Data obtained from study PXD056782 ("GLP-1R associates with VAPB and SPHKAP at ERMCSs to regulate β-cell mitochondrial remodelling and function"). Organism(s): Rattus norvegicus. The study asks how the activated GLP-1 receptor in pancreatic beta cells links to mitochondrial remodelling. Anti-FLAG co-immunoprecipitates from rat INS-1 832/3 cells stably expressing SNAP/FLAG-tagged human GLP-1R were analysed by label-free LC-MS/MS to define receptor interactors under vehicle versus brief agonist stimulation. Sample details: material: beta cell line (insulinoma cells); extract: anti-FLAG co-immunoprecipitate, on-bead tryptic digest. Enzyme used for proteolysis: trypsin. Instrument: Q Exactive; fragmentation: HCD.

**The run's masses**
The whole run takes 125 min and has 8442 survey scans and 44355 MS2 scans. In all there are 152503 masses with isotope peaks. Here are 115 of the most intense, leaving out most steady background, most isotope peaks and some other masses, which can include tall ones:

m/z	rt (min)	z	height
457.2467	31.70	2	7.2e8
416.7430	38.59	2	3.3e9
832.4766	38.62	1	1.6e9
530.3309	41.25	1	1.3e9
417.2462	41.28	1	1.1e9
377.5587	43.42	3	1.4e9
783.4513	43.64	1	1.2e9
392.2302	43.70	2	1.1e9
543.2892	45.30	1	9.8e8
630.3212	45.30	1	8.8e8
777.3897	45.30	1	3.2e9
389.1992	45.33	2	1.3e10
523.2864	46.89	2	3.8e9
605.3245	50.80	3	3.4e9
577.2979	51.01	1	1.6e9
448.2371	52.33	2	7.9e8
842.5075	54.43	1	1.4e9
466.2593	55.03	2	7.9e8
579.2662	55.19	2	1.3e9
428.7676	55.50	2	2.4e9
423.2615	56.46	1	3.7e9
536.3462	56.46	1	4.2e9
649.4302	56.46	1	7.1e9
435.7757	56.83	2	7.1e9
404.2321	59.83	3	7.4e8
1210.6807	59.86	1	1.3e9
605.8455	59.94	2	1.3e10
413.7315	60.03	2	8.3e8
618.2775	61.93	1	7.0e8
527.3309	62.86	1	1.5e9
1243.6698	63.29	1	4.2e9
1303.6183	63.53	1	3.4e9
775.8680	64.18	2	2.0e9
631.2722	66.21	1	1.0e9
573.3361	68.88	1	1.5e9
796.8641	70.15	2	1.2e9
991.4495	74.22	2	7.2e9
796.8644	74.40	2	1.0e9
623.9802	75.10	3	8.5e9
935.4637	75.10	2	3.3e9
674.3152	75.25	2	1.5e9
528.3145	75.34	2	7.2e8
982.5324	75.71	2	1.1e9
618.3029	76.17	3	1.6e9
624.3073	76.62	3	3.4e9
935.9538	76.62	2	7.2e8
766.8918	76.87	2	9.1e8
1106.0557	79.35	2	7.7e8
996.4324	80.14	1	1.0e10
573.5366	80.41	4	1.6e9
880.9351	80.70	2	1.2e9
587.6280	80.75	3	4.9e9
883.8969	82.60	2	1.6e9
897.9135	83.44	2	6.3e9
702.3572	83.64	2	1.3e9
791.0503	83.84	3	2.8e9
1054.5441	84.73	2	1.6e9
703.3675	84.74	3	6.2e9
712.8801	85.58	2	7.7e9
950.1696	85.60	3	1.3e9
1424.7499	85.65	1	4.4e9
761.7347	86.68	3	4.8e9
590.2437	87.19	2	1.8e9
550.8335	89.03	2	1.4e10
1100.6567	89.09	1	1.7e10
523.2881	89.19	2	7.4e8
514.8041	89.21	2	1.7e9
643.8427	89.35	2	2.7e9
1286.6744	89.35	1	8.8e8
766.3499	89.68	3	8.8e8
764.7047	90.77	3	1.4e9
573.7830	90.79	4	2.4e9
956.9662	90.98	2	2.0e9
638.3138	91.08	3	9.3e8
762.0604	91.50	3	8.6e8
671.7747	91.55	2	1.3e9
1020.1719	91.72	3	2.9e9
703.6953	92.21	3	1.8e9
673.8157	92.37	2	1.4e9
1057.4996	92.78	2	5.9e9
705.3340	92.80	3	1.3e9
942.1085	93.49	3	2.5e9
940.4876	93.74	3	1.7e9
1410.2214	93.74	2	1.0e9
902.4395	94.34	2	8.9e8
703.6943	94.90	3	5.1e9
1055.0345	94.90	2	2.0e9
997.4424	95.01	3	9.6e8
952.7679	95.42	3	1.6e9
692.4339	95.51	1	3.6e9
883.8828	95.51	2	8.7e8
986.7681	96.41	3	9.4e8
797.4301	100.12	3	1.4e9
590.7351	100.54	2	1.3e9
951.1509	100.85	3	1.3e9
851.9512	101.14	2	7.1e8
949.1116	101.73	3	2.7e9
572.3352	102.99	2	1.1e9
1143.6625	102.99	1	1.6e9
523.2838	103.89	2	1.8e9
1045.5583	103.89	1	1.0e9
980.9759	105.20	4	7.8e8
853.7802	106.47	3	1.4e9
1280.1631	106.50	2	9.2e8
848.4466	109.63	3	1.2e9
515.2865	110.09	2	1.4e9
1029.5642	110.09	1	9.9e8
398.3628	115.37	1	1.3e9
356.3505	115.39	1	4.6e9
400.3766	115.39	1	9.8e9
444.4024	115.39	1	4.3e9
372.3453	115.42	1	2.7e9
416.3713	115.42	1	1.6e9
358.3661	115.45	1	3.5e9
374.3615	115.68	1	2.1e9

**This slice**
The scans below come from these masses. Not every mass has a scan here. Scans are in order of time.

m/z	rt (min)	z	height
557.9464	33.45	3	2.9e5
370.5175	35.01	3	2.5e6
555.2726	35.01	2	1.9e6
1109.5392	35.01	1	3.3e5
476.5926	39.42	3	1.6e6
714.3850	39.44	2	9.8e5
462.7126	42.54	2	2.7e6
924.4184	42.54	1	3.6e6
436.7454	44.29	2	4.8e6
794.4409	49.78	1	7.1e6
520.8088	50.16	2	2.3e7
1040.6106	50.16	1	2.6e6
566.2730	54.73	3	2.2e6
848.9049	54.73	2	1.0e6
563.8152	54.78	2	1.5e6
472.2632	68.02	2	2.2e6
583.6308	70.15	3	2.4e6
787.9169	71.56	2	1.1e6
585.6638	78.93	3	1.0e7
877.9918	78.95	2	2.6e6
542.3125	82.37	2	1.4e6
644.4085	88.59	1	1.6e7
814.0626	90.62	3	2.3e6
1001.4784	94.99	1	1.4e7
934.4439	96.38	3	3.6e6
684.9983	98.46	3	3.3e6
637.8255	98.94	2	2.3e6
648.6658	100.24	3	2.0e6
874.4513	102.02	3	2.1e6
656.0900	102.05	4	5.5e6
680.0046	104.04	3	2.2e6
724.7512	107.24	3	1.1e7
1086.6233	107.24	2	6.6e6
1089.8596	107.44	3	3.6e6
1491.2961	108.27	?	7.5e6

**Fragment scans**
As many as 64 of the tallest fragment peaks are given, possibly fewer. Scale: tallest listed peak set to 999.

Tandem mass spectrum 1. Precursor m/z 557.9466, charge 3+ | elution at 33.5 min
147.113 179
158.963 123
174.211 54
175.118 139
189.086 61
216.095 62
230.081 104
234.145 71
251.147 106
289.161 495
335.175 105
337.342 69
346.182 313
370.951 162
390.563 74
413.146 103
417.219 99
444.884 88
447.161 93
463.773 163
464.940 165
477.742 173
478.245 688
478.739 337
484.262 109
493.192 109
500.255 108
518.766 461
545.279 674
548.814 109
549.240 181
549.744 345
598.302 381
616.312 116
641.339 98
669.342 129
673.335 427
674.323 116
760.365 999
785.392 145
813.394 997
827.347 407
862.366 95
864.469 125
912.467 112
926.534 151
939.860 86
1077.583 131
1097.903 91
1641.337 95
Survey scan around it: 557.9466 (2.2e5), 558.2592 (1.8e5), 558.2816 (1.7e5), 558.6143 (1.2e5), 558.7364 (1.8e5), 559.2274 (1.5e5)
Peak assignments: [(175.118, "y1 +R"), (289.161, "y3 +GG"), (346.182, "y4 +G"), (417.219, "y5 +A"), (545.279, "y7 +GA"), (616.312, "y8 +A"), (673.335, "y9 +G"), (760.365, "y10 +S"), (484.262, "b6"), (598.302, "b8 +GG"), (669.342, "b9 +A"), (335.175, "b9²⁺"), (813.394, "b11 +SG"), (912.467, "b12 +V"), (500.255, "b13²⁺ +S"), (216.095, "int(GAS)")]
Sequence: R(+14.02)GGGAAGGASGVSGAGAAGGGR (0.80); else something unlisted (0.20)

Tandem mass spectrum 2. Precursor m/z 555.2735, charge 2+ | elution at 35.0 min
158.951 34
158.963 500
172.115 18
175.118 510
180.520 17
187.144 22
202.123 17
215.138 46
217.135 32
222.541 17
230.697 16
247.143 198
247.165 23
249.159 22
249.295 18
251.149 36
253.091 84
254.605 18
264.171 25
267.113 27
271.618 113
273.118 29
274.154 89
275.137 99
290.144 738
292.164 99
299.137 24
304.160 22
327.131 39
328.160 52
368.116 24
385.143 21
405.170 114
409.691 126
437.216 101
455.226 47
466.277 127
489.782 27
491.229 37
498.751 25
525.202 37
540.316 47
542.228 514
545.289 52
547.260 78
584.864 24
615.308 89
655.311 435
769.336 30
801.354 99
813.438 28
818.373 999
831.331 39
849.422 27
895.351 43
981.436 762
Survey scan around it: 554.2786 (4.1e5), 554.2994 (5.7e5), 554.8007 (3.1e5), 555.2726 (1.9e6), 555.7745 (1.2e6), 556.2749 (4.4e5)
Peak assignments: [(175.118, "y1 +R"), (290.144, "y2 +D"), (405.170, "y3 +D"), (542.228, "y4 +H"), (271.618, "y4²⁺"), (655.311, "y5 +L"), (328.160, "y5²⁺"), (818.373, "y6 +Y"), (409.691, "y6²⁺"), (981.436, "y7 +Y"), (292.164, "b2 +KY"), (455.226, "b3 +Y"), (273.118, "y2-NH3"), (525.202, "y4-NH3"), (801.354, "y6-NH3"), (274.154, "b2-H2O"), (275.137, "b2-NH3"), (437.216, "b3-H2O"), (264.171, "a2"), (251.149, "int(LH)"), (253.091, "int(HD)"), (299.137, "int(YY-CO)"), (327.131, "int(YY)"), (368.116, "int(HDD)")]
Sequence: KYYLHDDR (0.99)

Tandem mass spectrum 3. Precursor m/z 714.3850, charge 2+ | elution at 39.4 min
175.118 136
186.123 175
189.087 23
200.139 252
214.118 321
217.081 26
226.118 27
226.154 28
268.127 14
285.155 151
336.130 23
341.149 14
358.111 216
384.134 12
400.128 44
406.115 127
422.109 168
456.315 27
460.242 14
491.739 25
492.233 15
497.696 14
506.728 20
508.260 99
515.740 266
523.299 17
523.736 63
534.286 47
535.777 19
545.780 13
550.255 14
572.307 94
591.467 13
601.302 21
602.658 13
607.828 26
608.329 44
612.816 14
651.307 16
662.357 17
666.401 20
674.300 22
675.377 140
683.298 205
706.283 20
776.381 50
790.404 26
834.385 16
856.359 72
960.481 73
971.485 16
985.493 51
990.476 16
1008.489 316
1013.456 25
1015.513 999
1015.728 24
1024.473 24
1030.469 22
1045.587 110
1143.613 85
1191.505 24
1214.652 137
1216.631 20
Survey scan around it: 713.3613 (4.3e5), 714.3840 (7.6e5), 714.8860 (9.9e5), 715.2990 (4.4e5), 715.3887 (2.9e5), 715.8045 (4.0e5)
Peak assignments: [(175.118, "y1 +R"), (675.377, "y6"), (790.404, "y7 +D"), (1015.513, "y9 +PQ"), (508.260, "y9²⁺"), (1143.613, "y10 +K"), (572.307, "y10²⁺"), (1214.652, "y11 +A"), (607.828, "y11²⁺"), (214.118, "b2 +NV"), (285.155, "b3 +A"), (268.127, "b3-NH3"), (186.123, "a2"), (200.139, "int(AK)"), (226.118, "int(PQ)"), (226.154, "int(KP)")]
Sequence: NVAKPQDLQTTGR (0.99)

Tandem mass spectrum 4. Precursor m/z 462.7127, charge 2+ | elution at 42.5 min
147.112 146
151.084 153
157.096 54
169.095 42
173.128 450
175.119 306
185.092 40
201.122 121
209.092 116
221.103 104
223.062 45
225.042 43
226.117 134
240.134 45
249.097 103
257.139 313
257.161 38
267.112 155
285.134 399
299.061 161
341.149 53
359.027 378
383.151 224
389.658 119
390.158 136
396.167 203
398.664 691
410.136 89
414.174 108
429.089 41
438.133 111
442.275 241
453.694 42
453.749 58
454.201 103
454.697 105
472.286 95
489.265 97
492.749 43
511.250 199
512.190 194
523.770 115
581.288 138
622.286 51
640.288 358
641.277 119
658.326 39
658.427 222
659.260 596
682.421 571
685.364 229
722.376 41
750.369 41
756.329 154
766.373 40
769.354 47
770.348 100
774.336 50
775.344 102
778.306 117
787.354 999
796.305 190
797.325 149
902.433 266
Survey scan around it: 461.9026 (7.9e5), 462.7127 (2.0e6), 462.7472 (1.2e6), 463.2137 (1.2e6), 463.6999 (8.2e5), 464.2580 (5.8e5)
Peak assignments: [(147.112, "y1 +K"), (511.250, "y5"), (640.288, "y6 +E"), (787.354, "y7 +F"), (285.134, "b2 +HF"), (414.174, "b3 +E"), (778.306, "b7"), (389.658, "b7²⁺"), (622.286, "y6-H2O"), (769.354, "y7-H2O"), (396.167, "b3-H2O"), (257.139, "a2"), (454.201, "p-NH3²⁺")]
Sequence: HFELGGDK plus a sodium ion in place of a proton (+21.982 Da), site not determined (0.90)

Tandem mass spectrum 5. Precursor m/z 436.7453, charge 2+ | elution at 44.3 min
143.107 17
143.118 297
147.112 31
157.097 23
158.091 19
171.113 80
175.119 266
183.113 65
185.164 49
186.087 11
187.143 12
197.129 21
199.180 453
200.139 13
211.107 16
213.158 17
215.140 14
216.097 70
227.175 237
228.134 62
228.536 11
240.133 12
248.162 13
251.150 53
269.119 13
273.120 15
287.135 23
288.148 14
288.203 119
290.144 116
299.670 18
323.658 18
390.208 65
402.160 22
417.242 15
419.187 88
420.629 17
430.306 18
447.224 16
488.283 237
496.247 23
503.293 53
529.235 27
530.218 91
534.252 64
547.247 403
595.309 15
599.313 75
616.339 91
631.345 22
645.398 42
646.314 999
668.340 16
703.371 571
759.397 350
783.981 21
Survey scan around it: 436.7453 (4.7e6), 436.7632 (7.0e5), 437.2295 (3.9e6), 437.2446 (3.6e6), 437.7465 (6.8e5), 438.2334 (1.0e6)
Peak assignments: [(175.119, "y1 +R"), (290.144, "y2 +D"), (419.187, "y3 +E"), (547.247, "y4 +Q"), (646.314, "y5 +V"), (323.658, "y5²⁺"), (759.397, "y6 +L"), (227.175, "b2 +IL"), (158.091, "y1-NH3"), (273.120, "y2-NH3"), (402.160, "y3-NH3"), (529.235, "y4-H2O"), (530.218, "y4-NH3"), (199.180, "a2"), (185.164, "int(LV-CO)"), (200.139, "int(VQ-CO)"), (213.158, "int(LV)"), (228.134, "int(VQ)")]
Sequence: ILVQEDR (0.99)

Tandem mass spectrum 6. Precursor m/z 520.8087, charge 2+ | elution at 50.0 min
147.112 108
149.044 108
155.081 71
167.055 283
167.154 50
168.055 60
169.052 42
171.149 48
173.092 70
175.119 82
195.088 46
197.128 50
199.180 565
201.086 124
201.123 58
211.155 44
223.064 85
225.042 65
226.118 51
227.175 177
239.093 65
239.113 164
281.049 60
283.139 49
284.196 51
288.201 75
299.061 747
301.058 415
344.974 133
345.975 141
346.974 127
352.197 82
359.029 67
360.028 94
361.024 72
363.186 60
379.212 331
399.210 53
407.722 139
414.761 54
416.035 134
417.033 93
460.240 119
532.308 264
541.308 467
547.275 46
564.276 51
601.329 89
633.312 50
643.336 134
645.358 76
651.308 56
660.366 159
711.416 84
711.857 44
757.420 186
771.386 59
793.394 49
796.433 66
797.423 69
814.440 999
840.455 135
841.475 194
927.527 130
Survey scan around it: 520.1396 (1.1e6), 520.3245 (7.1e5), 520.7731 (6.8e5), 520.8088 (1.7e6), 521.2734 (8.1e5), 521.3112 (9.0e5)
Peak assignments: [(147.112, "y1 +K"), (532.308, "y5"), (660.366, "y6 +Q"), (757.420, "y7 +P"), (379.212, "y7²⁺"), (814.440, "y8 +G"), (407.722, "y8²⁺"), (927.527, "y9 +L"), (227.175, "b2 +IL"), (284.196, "b3 +G"), (643.336, "y6-NH3"), (796.433, "y8-H2O"), (399.210, "y8-NH3²⁺"), (199.180, "a2"), (283.139, "int(GPQ)")]
Sequence: ILGPQGNTIK (0.99)

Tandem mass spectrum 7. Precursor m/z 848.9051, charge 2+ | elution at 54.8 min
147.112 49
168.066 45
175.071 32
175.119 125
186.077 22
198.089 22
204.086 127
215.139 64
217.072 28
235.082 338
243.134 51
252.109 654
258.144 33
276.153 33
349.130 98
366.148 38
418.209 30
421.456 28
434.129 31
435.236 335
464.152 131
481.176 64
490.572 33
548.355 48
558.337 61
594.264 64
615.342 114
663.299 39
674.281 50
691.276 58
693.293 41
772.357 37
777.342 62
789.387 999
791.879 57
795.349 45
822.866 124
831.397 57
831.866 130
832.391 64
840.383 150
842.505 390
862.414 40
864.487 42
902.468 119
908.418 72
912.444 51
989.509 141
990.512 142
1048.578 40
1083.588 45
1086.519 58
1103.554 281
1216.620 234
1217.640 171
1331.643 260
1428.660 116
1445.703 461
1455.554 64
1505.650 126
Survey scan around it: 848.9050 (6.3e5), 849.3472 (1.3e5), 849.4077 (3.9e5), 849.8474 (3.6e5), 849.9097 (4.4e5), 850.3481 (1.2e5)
Peak assignments: [(175.119, "y1 +R"), (435.236, "y3 +PY"), (789.387, "y6 +PQE"), (902.468, "y7 +L"), (989.509, "y8 +S"), (1103.554, "y9 +N"), (1216.620, "y10 +L"), (1331.643, "y11 +D"), (1445.703, "y12 +N"), (791.879, "y13²⁺ +H"), (252.109, "b2 +NH"), (366.148, "b3 +N"), (481.176, "b4 +D"), (594.264, "b5 +L"), (795.349, "b7 +NS"), (908.418, "b8 +L"), (418.209, "y3-NH3"), (772.357, "y6-NH3"), (1086.519, "y9-NH3"), (1428.660, "y12-NH3"), (235.082, "b2-NH3"), (349.130, "b3-NH3"), (464.152, "b4-NH3"), (691.276, "b6-NH3"), (777.342, "b7-H2O"), (1505.650, "b13-NH3"), (840.383, "p-NH3²⁺"), (990.512, "y8+i")]
Sequence: NHNDLNSLPQEPYR (0.99)

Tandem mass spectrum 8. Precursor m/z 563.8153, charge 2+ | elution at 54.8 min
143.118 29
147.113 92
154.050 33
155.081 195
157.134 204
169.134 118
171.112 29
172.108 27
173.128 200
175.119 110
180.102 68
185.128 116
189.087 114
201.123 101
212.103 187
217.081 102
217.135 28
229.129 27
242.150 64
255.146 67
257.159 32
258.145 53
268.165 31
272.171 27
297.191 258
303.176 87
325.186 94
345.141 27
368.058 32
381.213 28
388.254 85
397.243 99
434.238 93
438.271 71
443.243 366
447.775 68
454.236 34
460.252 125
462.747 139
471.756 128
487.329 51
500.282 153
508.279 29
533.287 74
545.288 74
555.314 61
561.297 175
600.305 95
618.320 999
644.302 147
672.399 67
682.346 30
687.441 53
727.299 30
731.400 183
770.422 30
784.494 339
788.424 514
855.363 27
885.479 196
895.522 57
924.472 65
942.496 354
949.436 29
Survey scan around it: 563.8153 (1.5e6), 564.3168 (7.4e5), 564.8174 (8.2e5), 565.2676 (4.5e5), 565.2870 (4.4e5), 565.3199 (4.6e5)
Peak assignments: [(175.119, "y1 +R"), (272.171, "y2 +P"), (460.252, "y4 +ST"), (561.297, "y5 +T"), (618.320, "y6 +G"), (731.400, "y7 +L"), (788.424, "y8 +G"), (885.479, "y9 +P"), (443.243, "y9²⁺"), (942.496, "y10 +G"), (471.756, "y10²⁺"), (185.128, "b2 +AL"), (242.150, "b3 +G"), (255.146, "y2-NH3"), (600.305, "y6-H2O"), (770.422, "y8-H2O"), (434.238, "y9-H2O²⁺"), (462.747, "y10-H2O²⁺"), (157.134, "a2"), (143.118, "int(LG-CO)"), (155.081, "int(GP)"), (171.112, "int(LG)"), (189.087, "int(TS)"), (212.103, "int(GPG)"), (268.165, "int(LGP)"), (325.186, "int(LGPG)")]
Sequence: ALGPGLGTSTPR (0.99)

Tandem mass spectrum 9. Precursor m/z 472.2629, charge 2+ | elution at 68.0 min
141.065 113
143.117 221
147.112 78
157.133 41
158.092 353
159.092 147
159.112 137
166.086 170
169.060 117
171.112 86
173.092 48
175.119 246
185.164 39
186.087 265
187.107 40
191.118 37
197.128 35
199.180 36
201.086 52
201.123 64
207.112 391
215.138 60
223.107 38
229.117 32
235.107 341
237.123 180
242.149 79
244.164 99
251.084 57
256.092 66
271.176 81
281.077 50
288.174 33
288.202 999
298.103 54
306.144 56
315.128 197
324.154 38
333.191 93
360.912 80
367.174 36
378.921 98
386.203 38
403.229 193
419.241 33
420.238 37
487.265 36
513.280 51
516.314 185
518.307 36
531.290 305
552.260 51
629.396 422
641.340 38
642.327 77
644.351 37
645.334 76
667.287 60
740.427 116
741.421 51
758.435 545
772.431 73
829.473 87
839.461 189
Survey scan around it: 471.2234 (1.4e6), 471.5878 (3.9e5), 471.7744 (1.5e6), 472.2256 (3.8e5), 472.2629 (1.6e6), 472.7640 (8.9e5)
Peak assignments: [(175.119, "y1 +R"), (288.202, "y2 +L"), (403.229, "y3 +D"), (516.314, "y4 +I"), (629.396, "y5 +L"), (758.435, "y6 +E"), (829.473, "y7 +A"), (186.087, "b2 +NA"), (315.128, "b3 +E"), (271.176, "y2-NH3"), (386.203, "y3-NH3"), (740.427, "y6-H2O"), (169.060, "b2-NH3"), (298.103, "b3-NH3"), (158.092, "a2"), (173.092, "int(AE-CO)"), (201.086, "int(AE)"), (201.123, "int(ID-CO)"), (229.117, "int(ID)")]
Sequence: NAELIDLR (0.99)

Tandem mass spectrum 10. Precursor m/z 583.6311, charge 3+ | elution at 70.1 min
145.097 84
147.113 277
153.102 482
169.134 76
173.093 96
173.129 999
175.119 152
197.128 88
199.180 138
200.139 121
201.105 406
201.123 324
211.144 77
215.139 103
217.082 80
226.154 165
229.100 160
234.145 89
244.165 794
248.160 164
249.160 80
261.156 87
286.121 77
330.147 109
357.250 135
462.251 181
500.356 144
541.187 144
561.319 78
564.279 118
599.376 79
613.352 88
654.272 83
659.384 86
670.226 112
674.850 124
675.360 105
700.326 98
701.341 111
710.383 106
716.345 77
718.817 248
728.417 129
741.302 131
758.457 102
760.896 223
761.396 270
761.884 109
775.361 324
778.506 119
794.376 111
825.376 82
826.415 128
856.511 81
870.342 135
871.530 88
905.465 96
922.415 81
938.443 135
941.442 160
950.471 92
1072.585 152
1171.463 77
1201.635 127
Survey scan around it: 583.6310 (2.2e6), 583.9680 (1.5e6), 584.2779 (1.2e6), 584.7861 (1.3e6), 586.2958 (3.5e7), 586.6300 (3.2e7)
Peak assignments: [(147.113, "y1 +K"), (244.165, "y2 +P"), (357.250, "y3 +L"), (599.376, "y5 +IE"), (728.417, "y6 +E"), (856.511, "y7 +K"), (1072.585, "y9 +SE"), (1201.635, "y10 +E"), (674.850, "y11²⁺ +F"), (760.896, "y13²⁺ +TA"), (826.415, "y14²⁺ +M"), (229.100, "b2 +PM"), (330.147, "b3 +T"), (226.154, "y2-H2O"), (201.105, "a2"), (761.396, "y13²⁺+i")]
Sequence: PMTAFESEKEIELPK (0.99)

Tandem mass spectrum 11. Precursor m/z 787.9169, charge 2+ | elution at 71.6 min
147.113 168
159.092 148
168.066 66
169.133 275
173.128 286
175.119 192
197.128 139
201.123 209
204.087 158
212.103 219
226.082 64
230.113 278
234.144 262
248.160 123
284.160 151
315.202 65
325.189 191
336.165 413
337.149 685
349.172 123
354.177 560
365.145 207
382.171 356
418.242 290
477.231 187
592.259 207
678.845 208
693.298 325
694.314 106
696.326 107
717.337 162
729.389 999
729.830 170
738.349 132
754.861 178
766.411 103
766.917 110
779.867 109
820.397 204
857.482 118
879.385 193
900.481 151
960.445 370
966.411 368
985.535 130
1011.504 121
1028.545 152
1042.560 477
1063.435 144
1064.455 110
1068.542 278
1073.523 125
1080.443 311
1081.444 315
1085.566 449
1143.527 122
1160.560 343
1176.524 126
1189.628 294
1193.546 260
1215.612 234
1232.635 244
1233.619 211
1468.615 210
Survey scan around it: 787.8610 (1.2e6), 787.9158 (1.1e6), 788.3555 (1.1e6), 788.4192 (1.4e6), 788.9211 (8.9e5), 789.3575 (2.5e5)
Peak assignments: [(175.119, "y1 +R"), (418.242, "y4 +TAA"), (729.389, "y7 +PVD"), (900.481, "y8 +K(+43.01)"), (1028.545, "y10 +GA"), (1085.566, "y11 +G"), (1232.635, "y12 +F"), (230.113, "b3 +AAS"), (1042.560, "b11"), (1011.504, "y10-NH3"), (1068.542, "y11-NH3"), (1215.612, "y12-NH3"), (212.103, "b3-H2O"), (325.189, "b4-H2O")]
Sequence: AASIFGGAK(+43.01)PVDTAAR (0.90)

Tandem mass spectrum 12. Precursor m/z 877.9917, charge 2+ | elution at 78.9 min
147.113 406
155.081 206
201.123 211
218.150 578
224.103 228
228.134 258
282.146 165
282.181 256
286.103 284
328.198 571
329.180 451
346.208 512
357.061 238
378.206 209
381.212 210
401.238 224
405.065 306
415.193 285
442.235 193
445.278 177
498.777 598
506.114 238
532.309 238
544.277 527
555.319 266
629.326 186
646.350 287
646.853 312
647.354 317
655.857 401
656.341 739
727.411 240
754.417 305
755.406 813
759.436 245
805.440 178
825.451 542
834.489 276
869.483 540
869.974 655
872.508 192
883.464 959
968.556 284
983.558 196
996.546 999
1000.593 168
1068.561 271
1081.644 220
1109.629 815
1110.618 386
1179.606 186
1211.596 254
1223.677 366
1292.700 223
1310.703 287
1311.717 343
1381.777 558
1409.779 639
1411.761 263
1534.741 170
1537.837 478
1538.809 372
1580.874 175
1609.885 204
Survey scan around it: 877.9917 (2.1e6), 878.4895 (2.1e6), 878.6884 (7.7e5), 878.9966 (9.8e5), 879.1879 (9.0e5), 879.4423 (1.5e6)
Peak assignments: [(147.113, "y1 +K"), (218.150, "y2 +A"), (346.208, "y3 +Q"), (445.278, "y4 +V"), (532.309, "y5 +S"), (646.350, "y6 +N"), (759.436, "y7 +L"), (415.193, "b3 +REE"), (656.341, "b5 +QI"), (755.406, "b6 +V"), (883.464, "b7 +Q"), (442.235, "b7²⁺"), (996.546, "b8 +L"), (498.777, "b8²⁺"), (1109.629, "b9 +L"), (555.319, "b9²⁺"), (1223.677, "b10 +N"), (1310.703, "b11 +S"), (655.857, "b11²⁺"), (1409.779, "b12 +V"), (1537.837, "b13 +Q"), (201.123, "y2-NH3"), (328.198, "y3-H2O"), (329.180, "y3-NH3"), (629.326, "y6-NH3"), (983.558, "y9-NH3"), (1081.644, "y10-H2O"), (1580.874, "y14-H2O"), (1292.700, "b11-H2O"), (646.853, "b11-H2O²⁺"), (727.411, "a6"), (968.556, "a8"), (1381.777, "a12"), (869.483, "p-NH3²⁺"), (228.134, "int(VQ)"), (647.354, "b11-H2O²⁺+i"), (1311.717, "b11+i")]
Sequence: REEQIVQLLNSVQAK (0.99)

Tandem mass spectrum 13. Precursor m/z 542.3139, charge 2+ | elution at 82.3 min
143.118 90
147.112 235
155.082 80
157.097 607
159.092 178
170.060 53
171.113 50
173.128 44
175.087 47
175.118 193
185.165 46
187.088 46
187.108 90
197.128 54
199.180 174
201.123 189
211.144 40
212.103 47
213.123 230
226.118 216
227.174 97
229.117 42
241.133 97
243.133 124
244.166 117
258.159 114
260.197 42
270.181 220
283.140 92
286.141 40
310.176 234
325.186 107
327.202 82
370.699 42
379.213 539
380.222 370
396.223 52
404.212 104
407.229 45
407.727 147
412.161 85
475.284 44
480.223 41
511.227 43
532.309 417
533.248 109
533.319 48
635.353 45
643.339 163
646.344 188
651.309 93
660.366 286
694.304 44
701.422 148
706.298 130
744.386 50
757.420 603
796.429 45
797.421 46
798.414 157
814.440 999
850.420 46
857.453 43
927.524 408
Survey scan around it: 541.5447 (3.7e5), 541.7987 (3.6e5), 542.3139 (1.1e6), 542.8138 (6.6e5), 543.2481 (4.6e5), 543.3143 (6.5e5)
Against scan 6, the neutral mass is about 43.01 Da heavier. Recurring here: that scan's y1, y5, y6, y7, y7²⁺, y8, y8²⁺ and y9. Shifted by that mass: scan 6's b2 to 270.181, b3 to 327.202.
Peak assignments: [(147.112, "y1 +K"), (260.197, "y2 +I"), (475.284, "y4 +NT"), (532.309, "y5 +G"), (660.366, "y6 +Q"), (757.420, "y7 +P"), (379.213, "y7²⁺"), (814.440, "y8 +G"), (407.727, "y8²⁺"), (927.524, "y9 +L"), (157.097, "b1 +(+43.01)-I"), (270.181, "b2 +L"), (327.202, "b3 +G"), (643.339, "y6-NH3"), (370.699, "y7-NH3²⁺"), (796.429, "y8-H2O"), (797.421, "y8-NH3"), (143.118, "int(LG-CO)"), (155.082, "int(GP)"), (171.113, "int(LG)"), (226.118, "int(PQ)"), (283.140, "int(GPQ)"), (396.223, "int(LGPQ)")]
Sequence: (+43.01)-ILGPQGNTIK (0.85); else something unlisted (0.15)

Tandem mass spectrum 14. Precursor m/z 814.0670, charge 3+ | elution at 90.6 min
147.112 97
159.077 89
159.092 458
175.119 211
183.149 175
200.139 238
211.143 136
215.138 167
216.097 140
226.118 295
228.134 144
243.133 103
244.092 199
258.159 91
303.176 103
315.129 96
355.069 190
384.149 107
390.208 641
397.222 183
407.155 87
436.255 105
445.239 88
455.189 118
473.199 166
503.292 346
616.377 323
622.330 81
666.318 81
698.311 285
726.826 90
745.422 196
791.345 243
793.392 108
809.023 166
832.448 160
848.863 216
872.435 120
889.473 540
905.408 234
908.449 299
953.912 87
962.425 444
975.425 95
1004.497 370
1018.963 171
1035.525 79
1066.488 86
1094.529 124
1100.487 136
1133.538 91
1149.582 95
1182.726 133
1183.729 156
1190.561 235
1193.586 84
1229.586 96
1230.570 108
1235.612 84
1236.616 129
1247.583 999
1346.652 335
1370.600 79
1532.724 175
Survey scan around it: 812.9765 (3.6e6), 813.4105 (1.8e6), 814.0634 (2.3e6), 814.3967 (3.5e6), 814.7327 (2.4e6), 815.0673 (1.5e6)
Peak assignments: [(175.119, "y1 +R"), (303.176, "y2 +Q"), (390.208, "y3 +S"), (503.292, "y4 +I"), (616.377, "y5 +L"), (745.422, "y6 +E"), (832.448, "y7 +S"), (889.473, "y8 +G"), (445.239, "y8²⁺"), (1004.497, "y9 +D"), (1133.538, "y10 +E"), (1190.561, "y11 +G"), (1247.583, "y12 +G"), (1346.652, "y13 +V"), (1532.724, "y14 +W"), (159.077, "b2 +SA"), (216.097, "b3 +G"), (473.199, "b6 +GEA"), (698.311, "b8 +PQ"), (908.449, "b10 +PL"), (1094.529, "b11 +W"), (1193.586, "b12 +V"), (872.435, "y8-NH3"), (1229.586, "y12-H2O"), (1230.570, "y12-NH3"), (384.149, "b5-H2O"), (455.189, "b6-H2O"), (183.149, "int(PL-CO)"), (211.143, "int(PL)"), (215.138, "int(EL-CO)"), (226.118, "int(PQ)"), (243.133, "int(EL)"), (244.092, "int(GGE)"), (315.129, "int(AGGE)"), (397.222, "int(PLW)"), (436.255, "int(PQPL)"), (622.330, "int(PQPLW)"), (159.092, "imm(W)")]
Sequence: SAGGEAPQPLWVGGEDGSELISQR (0.99)

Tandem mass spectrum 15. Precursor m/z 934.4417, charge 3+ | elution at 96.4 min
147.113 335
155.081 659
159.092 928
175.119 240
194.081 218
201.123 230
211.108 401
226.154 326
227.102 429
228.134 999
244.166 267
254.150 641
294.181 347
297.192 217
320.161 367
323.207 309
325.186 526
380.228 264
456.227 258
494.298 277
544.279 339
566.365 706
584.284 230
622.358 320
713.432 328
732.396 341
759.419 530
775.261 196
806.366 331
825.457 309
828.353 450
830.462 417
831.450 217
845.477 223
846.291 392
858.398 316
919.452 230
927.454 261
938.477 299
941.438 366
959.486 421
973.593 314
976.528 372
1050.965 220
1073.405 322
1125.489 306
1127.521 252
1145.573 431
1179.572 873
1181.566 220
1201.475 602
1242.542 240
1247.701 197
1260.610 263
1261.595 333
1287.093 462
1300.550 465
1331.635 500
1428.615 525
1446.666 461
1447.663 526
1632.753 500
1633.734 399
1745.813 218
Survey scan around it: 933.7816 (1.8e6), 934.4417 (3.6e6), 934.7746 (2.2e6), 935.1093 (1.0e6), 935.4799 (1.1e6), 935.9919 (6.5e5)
Peak assignments: [(147.113, "y1 +K"), (294.181, "y2 +F"), (494.298, "y4 +SL"), (622.358, "y5 +Q"), (759.419, "y6 +H"), (830.462, "y7 +A"), (959.486, "y8 +E"), (1145.573, "y9 +W"), (1260.610, "y10 +D"), (1331.635, "y11 +A"), (1446.666, "y12 +D"), (1632.753, "y13 +W"), (1745.813, "y14 +L"), (1287.093, "y22²⁺"), (858.398, "y22³⁺"), (228.134, "b2 +VQ"), (325.186, "b3 +P"), (1050.965, "y17-NH3²⁺"), (211.108, "b2-NH3"), (297.192, "a3"), (254.150, "int(PGV)"), (456.227, "int(PGVAM)"), (584.284, "int(PGVAMQ)"), (159.092, "imm(W)"), (1447.663, "y12+i")]
Sequence: VQPGVAMQEDLWDADWEAHQSLFK as its M+1 isotope (0.99)

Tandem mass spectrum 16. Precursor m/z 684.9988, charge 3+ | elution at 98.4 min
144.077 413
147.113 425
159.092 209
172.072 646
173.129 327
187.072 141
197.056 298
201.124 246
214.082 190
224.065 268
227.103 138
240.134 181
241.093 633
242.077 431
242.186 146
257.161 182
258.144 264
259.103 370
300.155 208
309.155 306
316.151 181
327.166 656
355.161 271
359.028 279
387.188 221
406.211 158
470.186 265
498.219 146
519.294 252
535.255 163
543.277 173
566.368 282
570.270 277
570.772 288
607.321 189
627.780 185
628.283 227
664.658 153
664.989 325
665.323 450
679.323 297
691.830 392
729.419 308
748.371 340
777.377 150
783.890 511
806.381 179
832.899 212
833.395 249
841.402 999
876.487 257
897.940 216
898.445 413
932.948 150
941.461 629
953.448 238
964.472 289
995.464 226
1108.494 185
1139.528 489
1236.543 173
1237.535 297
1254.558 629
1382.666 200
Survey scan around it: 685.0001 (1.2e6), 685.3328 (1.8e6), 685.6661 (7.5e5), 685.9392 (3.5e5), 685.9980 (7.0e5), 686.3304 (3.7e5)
Peak assignments: [(147.113, "y1 +K"), (406.211, "y3 +MQ"), (535.255, "y4 +E"), (806.381, "y6 +RD"), (953.448, "y7 +F"), (1139.528, "y8 +W"), (570.270, "y8²⁺"), (1254.558, "y9 +D"), (627.780, "y9²⁺"), (691.830, "y10²⁺ +K"), (748.371, "y11²⁺ +L"), (783.890, "y12²⁺ +A"), (841.402, "y13²⁺ +D"), (897.940, "y14²⁺ +I"), (941.461, "y15²⁺ +S"), (172.072, "b1 +(+43.01)-Q"), (259.103, "b2 +S"), (257.161, "y2-H2O"), (258.144, "y2-NH3"), (1236.543, "y9-H2O"), (1237.535, "y9-NH3"), (932.948, "y15-NH3²⁺"), (241.093, "b2-H2O"), (242.077, "b2-NH3"), (355.161, "b3-NH3"), (470.186, "b4-NH3"), (144.077, "a1"), (679.323, "p-NH3³⁺"), (173.129, "int(SI-CO)"), (187.072, "int(DA)"), (201.124, "int(SI)"), (242.186, "int(LK)"), (300.155, "int(IDA)"), (316.151, "int(SID)"), (387.188, "int(SIDA)"), (159.092, "imm(W)"), (570.772, "y8²⁺+i"), (628.283, "y9²⁺+i"), (898.445, "y14²⁺+i")]
Sequence: (+43.01)-QSIDALKDWFRDEMQK (0.80); else something unlisted (0.20)

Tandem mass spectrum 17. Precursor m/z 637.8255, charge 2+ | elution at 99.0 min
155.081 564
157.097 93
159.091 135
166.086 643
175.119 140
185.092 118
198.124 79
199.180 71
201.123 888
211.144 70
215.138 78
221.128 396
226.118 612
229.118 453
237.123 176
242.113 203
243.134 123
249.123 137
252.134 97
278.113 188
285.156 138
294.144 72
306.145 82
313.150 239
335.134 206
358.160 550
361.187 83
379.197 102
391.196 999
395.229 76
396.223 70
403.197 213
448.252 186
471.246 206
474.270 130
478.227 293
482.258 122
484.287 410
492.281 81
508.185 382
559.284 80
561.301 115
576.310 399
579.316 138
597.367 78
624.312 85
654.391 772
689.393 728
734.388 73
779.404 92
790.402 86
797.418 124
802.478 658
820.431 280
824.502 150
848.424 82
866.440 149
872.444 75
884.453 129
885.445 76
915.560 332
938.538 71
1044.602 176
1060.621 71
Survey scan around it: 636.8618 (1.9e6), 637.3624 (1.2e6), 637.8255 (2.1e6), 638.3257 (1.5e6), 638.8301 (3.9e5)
Peak assignments: [(166.086, "y1 +F"), (237.123, "y2 +A"), (294.144, "y3 +G"), (391.196, "y4 +P"), (478.227, "y5 +S"), (872.444, "y9"), (249.123, "b2 +TF"), (306.145, "b3 +G"), (403.197, "b4 +P"), (797.418, "b8"), (884.453, "b9 +S"), (779.404, "b8-H2O"), (866.440, "b9-H2O"), (221.128, "a2"), (226.118, "int(PGA)"), (242.113, "int(SPG)"), (252.134, "int(GPP)"), (313.150, "int(SPGA)"), (379.197, "int(PPPS)"), (395.229, "int(PPSL)"), (482.258, "int(PPSLS)"), (492.281, "int(PPPSL)"), (579.316, "int(PPPSLS)")]
Sequence: TFGPPPSLSPGAF (0.99)

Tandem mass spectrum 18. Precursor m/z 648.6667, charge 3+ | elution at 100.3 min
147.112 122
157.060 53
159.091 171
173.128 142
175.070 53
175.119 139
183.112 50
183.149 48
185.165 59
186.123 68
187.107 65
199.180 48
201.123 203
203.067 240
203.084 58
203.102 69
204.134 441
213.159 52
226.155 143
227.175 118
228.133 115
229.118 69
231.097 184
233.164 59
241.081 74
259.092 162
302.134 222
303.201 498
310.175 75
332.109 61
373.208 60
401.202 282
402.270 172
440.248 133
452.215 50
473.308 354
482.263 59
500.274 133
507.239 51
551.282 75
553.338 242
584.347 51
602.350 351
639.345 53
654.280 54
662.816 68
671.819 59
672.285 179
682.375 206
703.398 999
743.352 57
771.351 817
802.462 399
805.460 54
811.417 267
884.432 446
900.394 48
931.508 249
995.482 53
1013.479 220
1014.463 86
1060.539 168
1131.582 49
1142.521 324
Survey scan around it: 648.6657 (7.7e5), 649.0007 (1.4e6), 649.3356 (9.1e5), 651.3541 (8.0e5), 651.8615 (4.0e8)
Peak assignments: [(147.112, "y1 +K"), (204.134, "y2 +G"), (303.201, "y3 +V"), (402.270, "y4 +V"), (473.308, "y5 +A"), (602.350, "y6 +E"), (703.398, "y7 +T"), (802.462, "y8 +V"), (931.508, "y9 +E"), (1060.539, "y10 +E"), (203.067, "b2 +SD"), (332.109, "b3 +E"), (672.285, "b6 +PKD"), (771.351, "b7 +V"), (884.432, "b8 +I"), (1013.479, "b9 +E"), (507.239, "b9²⁺"), (1142.521, "b10 +E"), (671.819, "b12²⁺ +VT"), (186.123, "y2-H2O"), (187.107, "y2-NH3"), (584.347, "y6-H2O"), (654.280, "b6-H2O"), (662.816, "b12-H2O²⁺"), (175.070, "a2"), (743.352, "a7"), (173.128, "int(VT-CO)"), (183.112, "int(VT-H2O)"), (185.165, "int(VI-CO)"), (201.123, "int(VT)"), (203.102, "int(TE-CO)"), (213.159, "int(VI)"), (226.155, "int(PK)"), (229.118, "int(EV)"), (231.097, "int(TE)"), (241.081, "int(EE-H2O)"), (259.092, "int(EE)"), (302.134, "int(TEA)"), (401.202, "int(VTEA)"), (440.248, "int(PKDV)"), (553.338, "int(PKDVI)"), (682.375, "int(PKDVIE)")]
Sequence: SDEPKDVIEEVTEAVVGK (0.99)

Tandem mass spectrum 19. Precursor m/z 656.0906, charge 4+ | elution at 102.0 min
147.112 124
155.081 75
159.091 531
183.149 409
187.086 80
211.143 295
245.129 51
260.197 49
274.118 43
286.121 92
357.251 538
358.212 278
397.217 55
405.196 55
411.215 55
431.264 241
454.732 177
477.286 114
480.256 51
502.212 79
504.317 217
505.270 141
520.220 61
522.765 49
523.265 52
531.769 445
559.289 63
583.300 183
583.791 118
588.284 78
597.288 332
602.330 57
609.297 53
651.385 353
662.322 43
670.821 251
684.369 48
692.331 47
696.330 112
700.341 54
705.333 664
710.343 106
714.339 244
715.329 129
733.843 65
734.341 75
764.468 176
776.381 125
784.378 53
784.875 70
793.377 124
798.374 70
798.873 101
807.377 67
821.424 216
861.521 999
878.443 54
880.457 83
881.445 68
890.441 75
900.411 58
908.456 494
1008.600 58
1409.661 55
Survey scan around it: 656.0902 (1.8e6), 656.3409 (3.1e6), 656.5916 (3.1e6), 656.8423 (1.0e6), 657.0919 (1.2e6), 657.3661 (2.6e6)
Peak assignments: [(147.112, "y1 +K"), (260.197, "y2 +I"), (357.251, "y3 +P"), (504.317, "y4 +F"), (651.385, "y5 +F"), (764.468, "y6 +I"), (861.521, "y7 +P"), (431.264, "y7²⁺"), (684.369, "b6"), (821.424, "b7 +H"), (411.215, "b7²⁺"), (908.456, "b8 +S"), (454.732, "b8²⁺"), (531.769, "b10²⁺ +PG"), (597.288, "b11²⁺ +M"), (670.821, "b12²⁺ +F"), (714.339, "b13²⁺ +S"), (807.377, "b14²⁺ +W"), (890.441, "b8-H2O"), (522.765, "b10-H2O²⁺"), (588.284, "b11-H2O²⁺"), (1409.661, "b13-H2O"), (705.333, "b13-H2O²⁺"), (798.374, "b14-H2O²⁺"), (880.457, "a8"), (155.081, "int(PG)"), (183.149, "int(PI-CO)"), (211.143, "int(PI)"), (245.129, "int(FP)"), (274.118, "int(SW)"), (286.121, "int(PGM)"), (358.212, "int(FPI)"), (520.220, "int(PGMFS)"), (602.330, "int(PIFFP)"), (159.091, "imm(W)"), (523.265, "b10-H2O²⁺+i"), (798.873, "b14-H2O²⁺+i")]
Sequence: SIRPETHSPGMFSWFPIFFPIK (0.99)

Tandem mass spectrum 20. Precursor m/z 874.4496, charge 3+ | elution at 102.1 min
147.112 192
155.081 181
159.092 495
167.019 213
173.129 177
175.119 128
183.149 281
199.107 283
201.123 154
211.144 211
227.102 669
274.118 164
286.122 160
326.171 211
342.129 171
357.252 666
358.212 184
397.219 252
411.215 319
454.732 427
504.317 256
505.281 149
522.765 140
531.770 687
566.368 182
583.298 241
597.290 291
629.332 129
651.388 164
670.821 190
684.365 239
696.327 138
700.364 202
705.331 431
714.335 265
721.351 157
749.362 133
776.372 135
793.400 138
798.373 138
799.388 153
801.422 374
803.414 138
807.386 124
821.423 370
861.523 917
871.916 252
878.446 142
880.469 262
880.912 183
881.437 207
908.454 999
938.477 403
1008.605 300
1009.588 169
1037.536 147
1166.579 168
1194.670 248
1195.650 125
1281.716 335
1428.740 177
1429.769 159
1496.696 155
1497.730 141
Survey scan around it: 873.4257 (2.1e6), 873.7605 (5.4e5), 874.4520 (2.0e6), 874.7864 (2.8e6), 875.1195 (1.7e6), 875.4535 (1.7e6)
Same neutral mass as scan 19, in a different charge state and at about the same time. The peaks in common include scan 19's b12²⁺, b13²⁺, b14²⁺, y1, y3, y4, y5 and y7.
Peak assignments: [(147.112, "y1 +K"), (357.252, "y3 +PI"), (504.317, "y4 +F"), (651.388, "y5 +F"), (861.523, "y7 +PI"), (1008.605, "y8 +F"), (1194.670, "y9 +W"), (1281.716, "y10 +S"), (201.123, "b2 +SI"), (684.365, "b6"), (821.423, "b7 +H"), (411.215, "b7²⁺"), (908.454, "b8 +S"), (454.732, "b8²⁺"), (531.770, "b10²⁺ +PG"), (597.290, "b11²⁺ +M"), (670.821, "b12²⁺ +F"), (714.335, "b13²⁺ +S"), (807.386, "b14²⁺ +W"), (880.912, "b15²⁺ +F"), (803.414, "b7-H2O"), (522.765, "b10-H2O²⁺"), (705.331, "b13-H2O²⁺"), (798.373, "b14-H2O²⁺"), (871.916, "b15-H2O²⁺"), (173.129, "a2"), (155.081, "int(PG)"), (183.149, "int(PI-CO)"), (199.107, "int(PE-CO)"), (211.144, "int(PI)"), (227.102, "int(PE)"), (274.118, "int(SW)"), (286.122, "int(PGM)"), (358.212, "int(FPI)"), (505.281, "int(FPIF)"), (159.092, "imm(W)")]
Sequence: SIRPETHSPGMFSWFPIFFPIK (0.99)

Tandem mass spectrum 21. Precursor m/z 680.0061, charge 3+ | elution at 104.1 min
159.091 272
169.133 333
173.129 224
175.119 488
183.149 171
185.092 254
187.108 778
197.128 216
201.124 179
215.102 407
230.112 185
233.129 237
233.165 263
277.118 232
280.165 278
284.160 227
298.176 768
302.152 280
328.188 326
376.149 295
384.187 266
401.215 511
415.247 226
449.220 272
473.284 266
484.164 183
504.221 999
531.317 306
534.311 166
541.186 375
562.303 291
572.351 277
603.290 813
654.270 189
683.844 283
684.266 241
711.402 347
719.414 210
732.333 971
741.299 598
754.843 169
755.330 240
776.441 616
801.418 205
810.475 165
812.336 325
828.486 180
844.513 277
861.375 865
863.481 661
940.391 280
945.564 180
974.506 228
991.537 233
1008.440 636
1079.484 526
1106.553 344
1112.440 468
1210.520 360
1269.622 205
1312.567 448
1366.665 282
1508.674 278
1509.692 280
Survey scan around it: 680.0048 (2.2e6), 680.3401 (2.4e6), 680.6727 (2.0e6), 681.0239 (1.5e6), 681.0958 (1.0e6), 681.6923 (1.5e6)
Peak assignments: [(175.119, "y1 +R"), (401.215, "y3 +PE"), (504.221, "y4 +C"), (603.290, "y5 +V"), (302.152, "y5²⁺"), (732.333, "y6 +E"), (861.375, "y7 +E"), (1008.440, "y8 +F"), (1079.484, "y9 +A"), (1210.520, "y10 +M"), (828.486, "b9"), (384.187, "y3-NH3"), (185.092, "b2-H2O"), (298.176, "b3-H2O"), (711.402, "b8-H2O"), (810.475, "b9-H2O"), (449.220, "int(VMAF)")]
Sequence: TTLVAGSVVMAFEEVCPER (0.99)

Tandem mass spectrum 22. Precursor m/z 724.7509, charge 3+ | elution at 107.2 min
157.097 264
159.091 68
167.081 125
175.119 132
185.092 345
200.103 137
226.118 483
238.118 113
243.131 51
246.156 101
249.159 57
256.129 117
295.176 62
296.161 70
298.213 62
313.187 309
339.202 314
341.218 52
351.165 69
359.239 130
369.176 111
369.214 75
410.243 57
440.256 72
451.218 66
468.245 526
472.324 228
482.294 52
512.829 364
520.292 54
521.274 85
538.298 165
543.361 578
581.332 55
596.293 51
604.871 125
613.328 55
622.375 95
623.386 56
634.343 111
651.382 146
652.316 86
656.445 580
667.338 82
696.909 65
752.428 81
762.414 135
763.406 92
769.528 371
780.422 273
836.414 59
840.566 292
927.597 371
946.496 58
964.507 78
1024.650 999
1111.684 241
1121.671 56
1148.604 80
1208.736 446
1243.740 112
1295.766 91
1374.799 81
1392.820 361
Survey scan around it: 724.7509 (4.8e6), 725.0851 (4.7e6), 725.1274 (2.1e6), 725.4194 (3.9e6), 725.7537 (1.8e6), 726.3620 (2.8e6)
Peak assignments: [(175.119, "y1 +R"), (246.156, "y2 +A"), (359.239, "y3 +L"), (472.324, "y4 +L"), (543.361, "y5 +A"), (656.445, "y6 +L"), (769.528, "y7 +L"), (840.566, "y8 +A"), (927.597, "y9 +S"), (1024.650, "y10 +P"), (512.829, "y10²⁺"), (1111.684, "y11 +S"), (1208.736, "y12 +P"), (604.871, "y12²⁺"), (1295.766, "y13 +S"), (1392.820, "y14 +P"), (696.909, "y14²⁺"), (200.103, "b2 +QA"), (313.187, "b3 +L"), (410.243, "b4 +P"), (538.298, "b5 +Q"), (651.382, "b6 +L"), (780.422, "b7 +E"), (964.507, "b9 +PS"), (1148.604, "b11 +PS"), (1374.799, "y14-H2O"), (752.428, "y15-H2O²⁺"), (295.176, "b3-H2O"), (296.161, "b3-NH3"), (520.292, "b5-H2O"), (521.274, "b5-NH3"), (762.414, "b7-H2O"), (946.496, "b9-H2O"), (623.386, "a6"), (157.097, "int(PS-CO)"), (167.081, "int(PS-H2O)"), (185.092, "int(PS)"), (226.118, "int(PQ)"), (238.118, "int(PSA-H2O)"), (256.129, "int(PSA)"), (298.213, "int(ALL)"), (339.202, "int(LPQ)"), (369.176, "int(PSPS)"), (369.214, "int(PSAL)"), (468.245, "int(PQLE)"), (482.294, "int(PSALL)")]
Sequence: QALPQLEPSPSPSALLALLAR (0.99)

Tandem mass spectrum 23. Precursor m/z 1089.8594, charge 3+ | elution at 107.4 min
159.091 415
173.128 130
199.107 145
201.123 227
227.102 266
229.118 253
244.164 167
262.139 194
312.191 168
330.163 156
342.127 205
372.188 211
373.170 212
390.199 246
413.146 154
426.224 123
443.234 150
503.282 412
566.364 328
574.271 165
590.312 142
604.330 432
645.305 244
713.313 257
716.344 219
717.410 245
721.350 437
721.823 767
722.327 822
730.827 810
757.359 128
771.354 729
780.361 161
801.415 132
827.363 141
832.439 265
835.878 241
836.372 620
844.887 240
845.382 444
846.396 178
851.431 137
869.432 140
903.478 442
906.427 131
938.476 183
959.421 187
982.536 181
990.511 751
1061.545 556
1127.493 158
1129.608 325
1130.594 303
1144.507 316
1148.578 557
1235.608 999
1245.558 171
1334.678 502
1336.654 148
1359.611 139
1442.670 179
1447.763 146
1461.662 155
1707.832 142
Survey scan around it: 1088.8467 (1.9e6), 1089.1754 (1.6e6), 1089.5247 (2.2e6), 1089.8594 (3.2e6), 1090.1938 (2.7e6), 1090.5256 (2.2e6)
Peak assignments: [(262.139, "y2 +DK"), (390.199, "y3 +Q"), (503.282, "y4 +L"), (604.330, "y5 +T"), (717.410, "y6 +L"), (832.439, "y7 +D"), (903.478, "y8 +A"), (990.511, "y9 +S"), (1061.545, "y10 +A"), (1148.578, "y11 +S"), (1235.608, "y12 +S"), (1334.678, "y13 +V"), (1447.763, "y14 +L"), (1707.832, "y16 +EM"), (199.107, "b2 +TP"), (312.191, "b3 +L"), (443.234, "b4 +M"), (574.271, "b5 +M"), (645.305, "b6 +A"), (716.344, "b7 +A"), (845.382, "b8 +E"), (959.421, "b9 +N"), (1144.507, "b11 +GQ"), (1245.558, "b12 +T"), (1359.611, "b13 +N"), (372.188, "y3-H2O"), (373.170, "y3-NH3"), (1127.493, "b11-NH3"), (173.128, "int(TV-CO)"), (201.123, "int(TV)"), (229.118, "int(VE)"), (330.163, "int(TVE)")]
Sequence: TPLMMAAENGQTNTVEMLVSSASADLTLQDK as its M+1 isotope (0.99)

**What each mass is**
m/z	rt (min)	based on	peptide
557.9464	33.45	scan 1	R(+14.02)GGGAAGGASGVSGAGAAGGGR (uncertain)
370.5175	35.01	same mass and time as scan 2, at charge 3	KYYLHDDR
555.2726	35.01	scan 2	KYYLHDDR
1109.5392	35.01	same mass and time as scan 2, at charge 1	KYYLHDDR
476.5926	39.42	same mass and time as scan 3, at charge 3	NVAKPQDLQTTGR
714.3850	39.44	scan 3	NVAKPQDLQTTGR
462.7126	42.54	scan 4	HFELGGDK with a sodium ion in place of a proton (+21.982 Da); the site is not settled
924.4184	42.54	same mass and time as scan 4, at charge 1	HFELGGDK + a sodium ion in place of a proton (+21.982 Da) (site open)
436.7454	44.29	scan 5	ILVQEDR
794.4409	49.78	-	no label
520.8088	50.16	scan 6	ILGPQGNTIK
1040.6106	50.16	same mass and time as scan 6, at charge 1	ILGPQGNTIK
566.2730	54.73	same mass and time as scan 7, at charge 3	NHNDLNSLPQEPYR
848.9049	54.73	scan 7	NHNDLNSLPQEPYR
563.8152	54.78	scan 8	ALGPGLGTSTPR
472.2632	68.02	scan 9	NAELIDLR
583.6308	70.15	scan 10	PMTAFESEKEIELPK
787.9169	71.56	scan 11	AASIFGGAK(+43.01)PVDTAAR
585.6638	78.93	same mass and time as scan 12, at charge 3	REEQIVQLLNSVQAK
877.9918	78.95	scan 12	REEQIVQLLNSVQAK
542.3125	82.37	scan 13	(+43.01)-ILGPQGNTIK
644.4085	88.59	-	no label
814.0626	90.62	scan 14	SAGGEAPQPLWVGGEDGSELISQR
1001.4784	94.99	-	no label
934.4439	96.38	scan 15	VQPGVAMQEDLWDADWEAHQSLFK as its M+1 isotope
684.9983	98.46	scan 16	(+43.01)-QSIDALKDWFRDEMQK (uncertain)
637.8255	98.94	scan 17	TFGPPPSLSPGAF
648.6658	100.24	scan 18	SDEPKDVIEEVTEAVVGK
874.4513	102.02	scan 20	SIRPETHSPGMFSWFPIFFPIK
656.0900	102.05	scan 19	SIRPETHSPGMFSWFPIFFPIK
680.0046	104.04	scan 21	TTLVAGSVVMAFEEVCPER
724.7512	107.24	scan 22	QALPQLEPSPSPSALLALLAR
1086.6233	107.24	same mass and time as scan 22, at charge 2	QALPQLEPSPSPSALLALLAR
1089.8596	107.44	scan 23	TPLMMAAENGQTNTVEMLVSSASADLTLQDK as its M+1 isotope
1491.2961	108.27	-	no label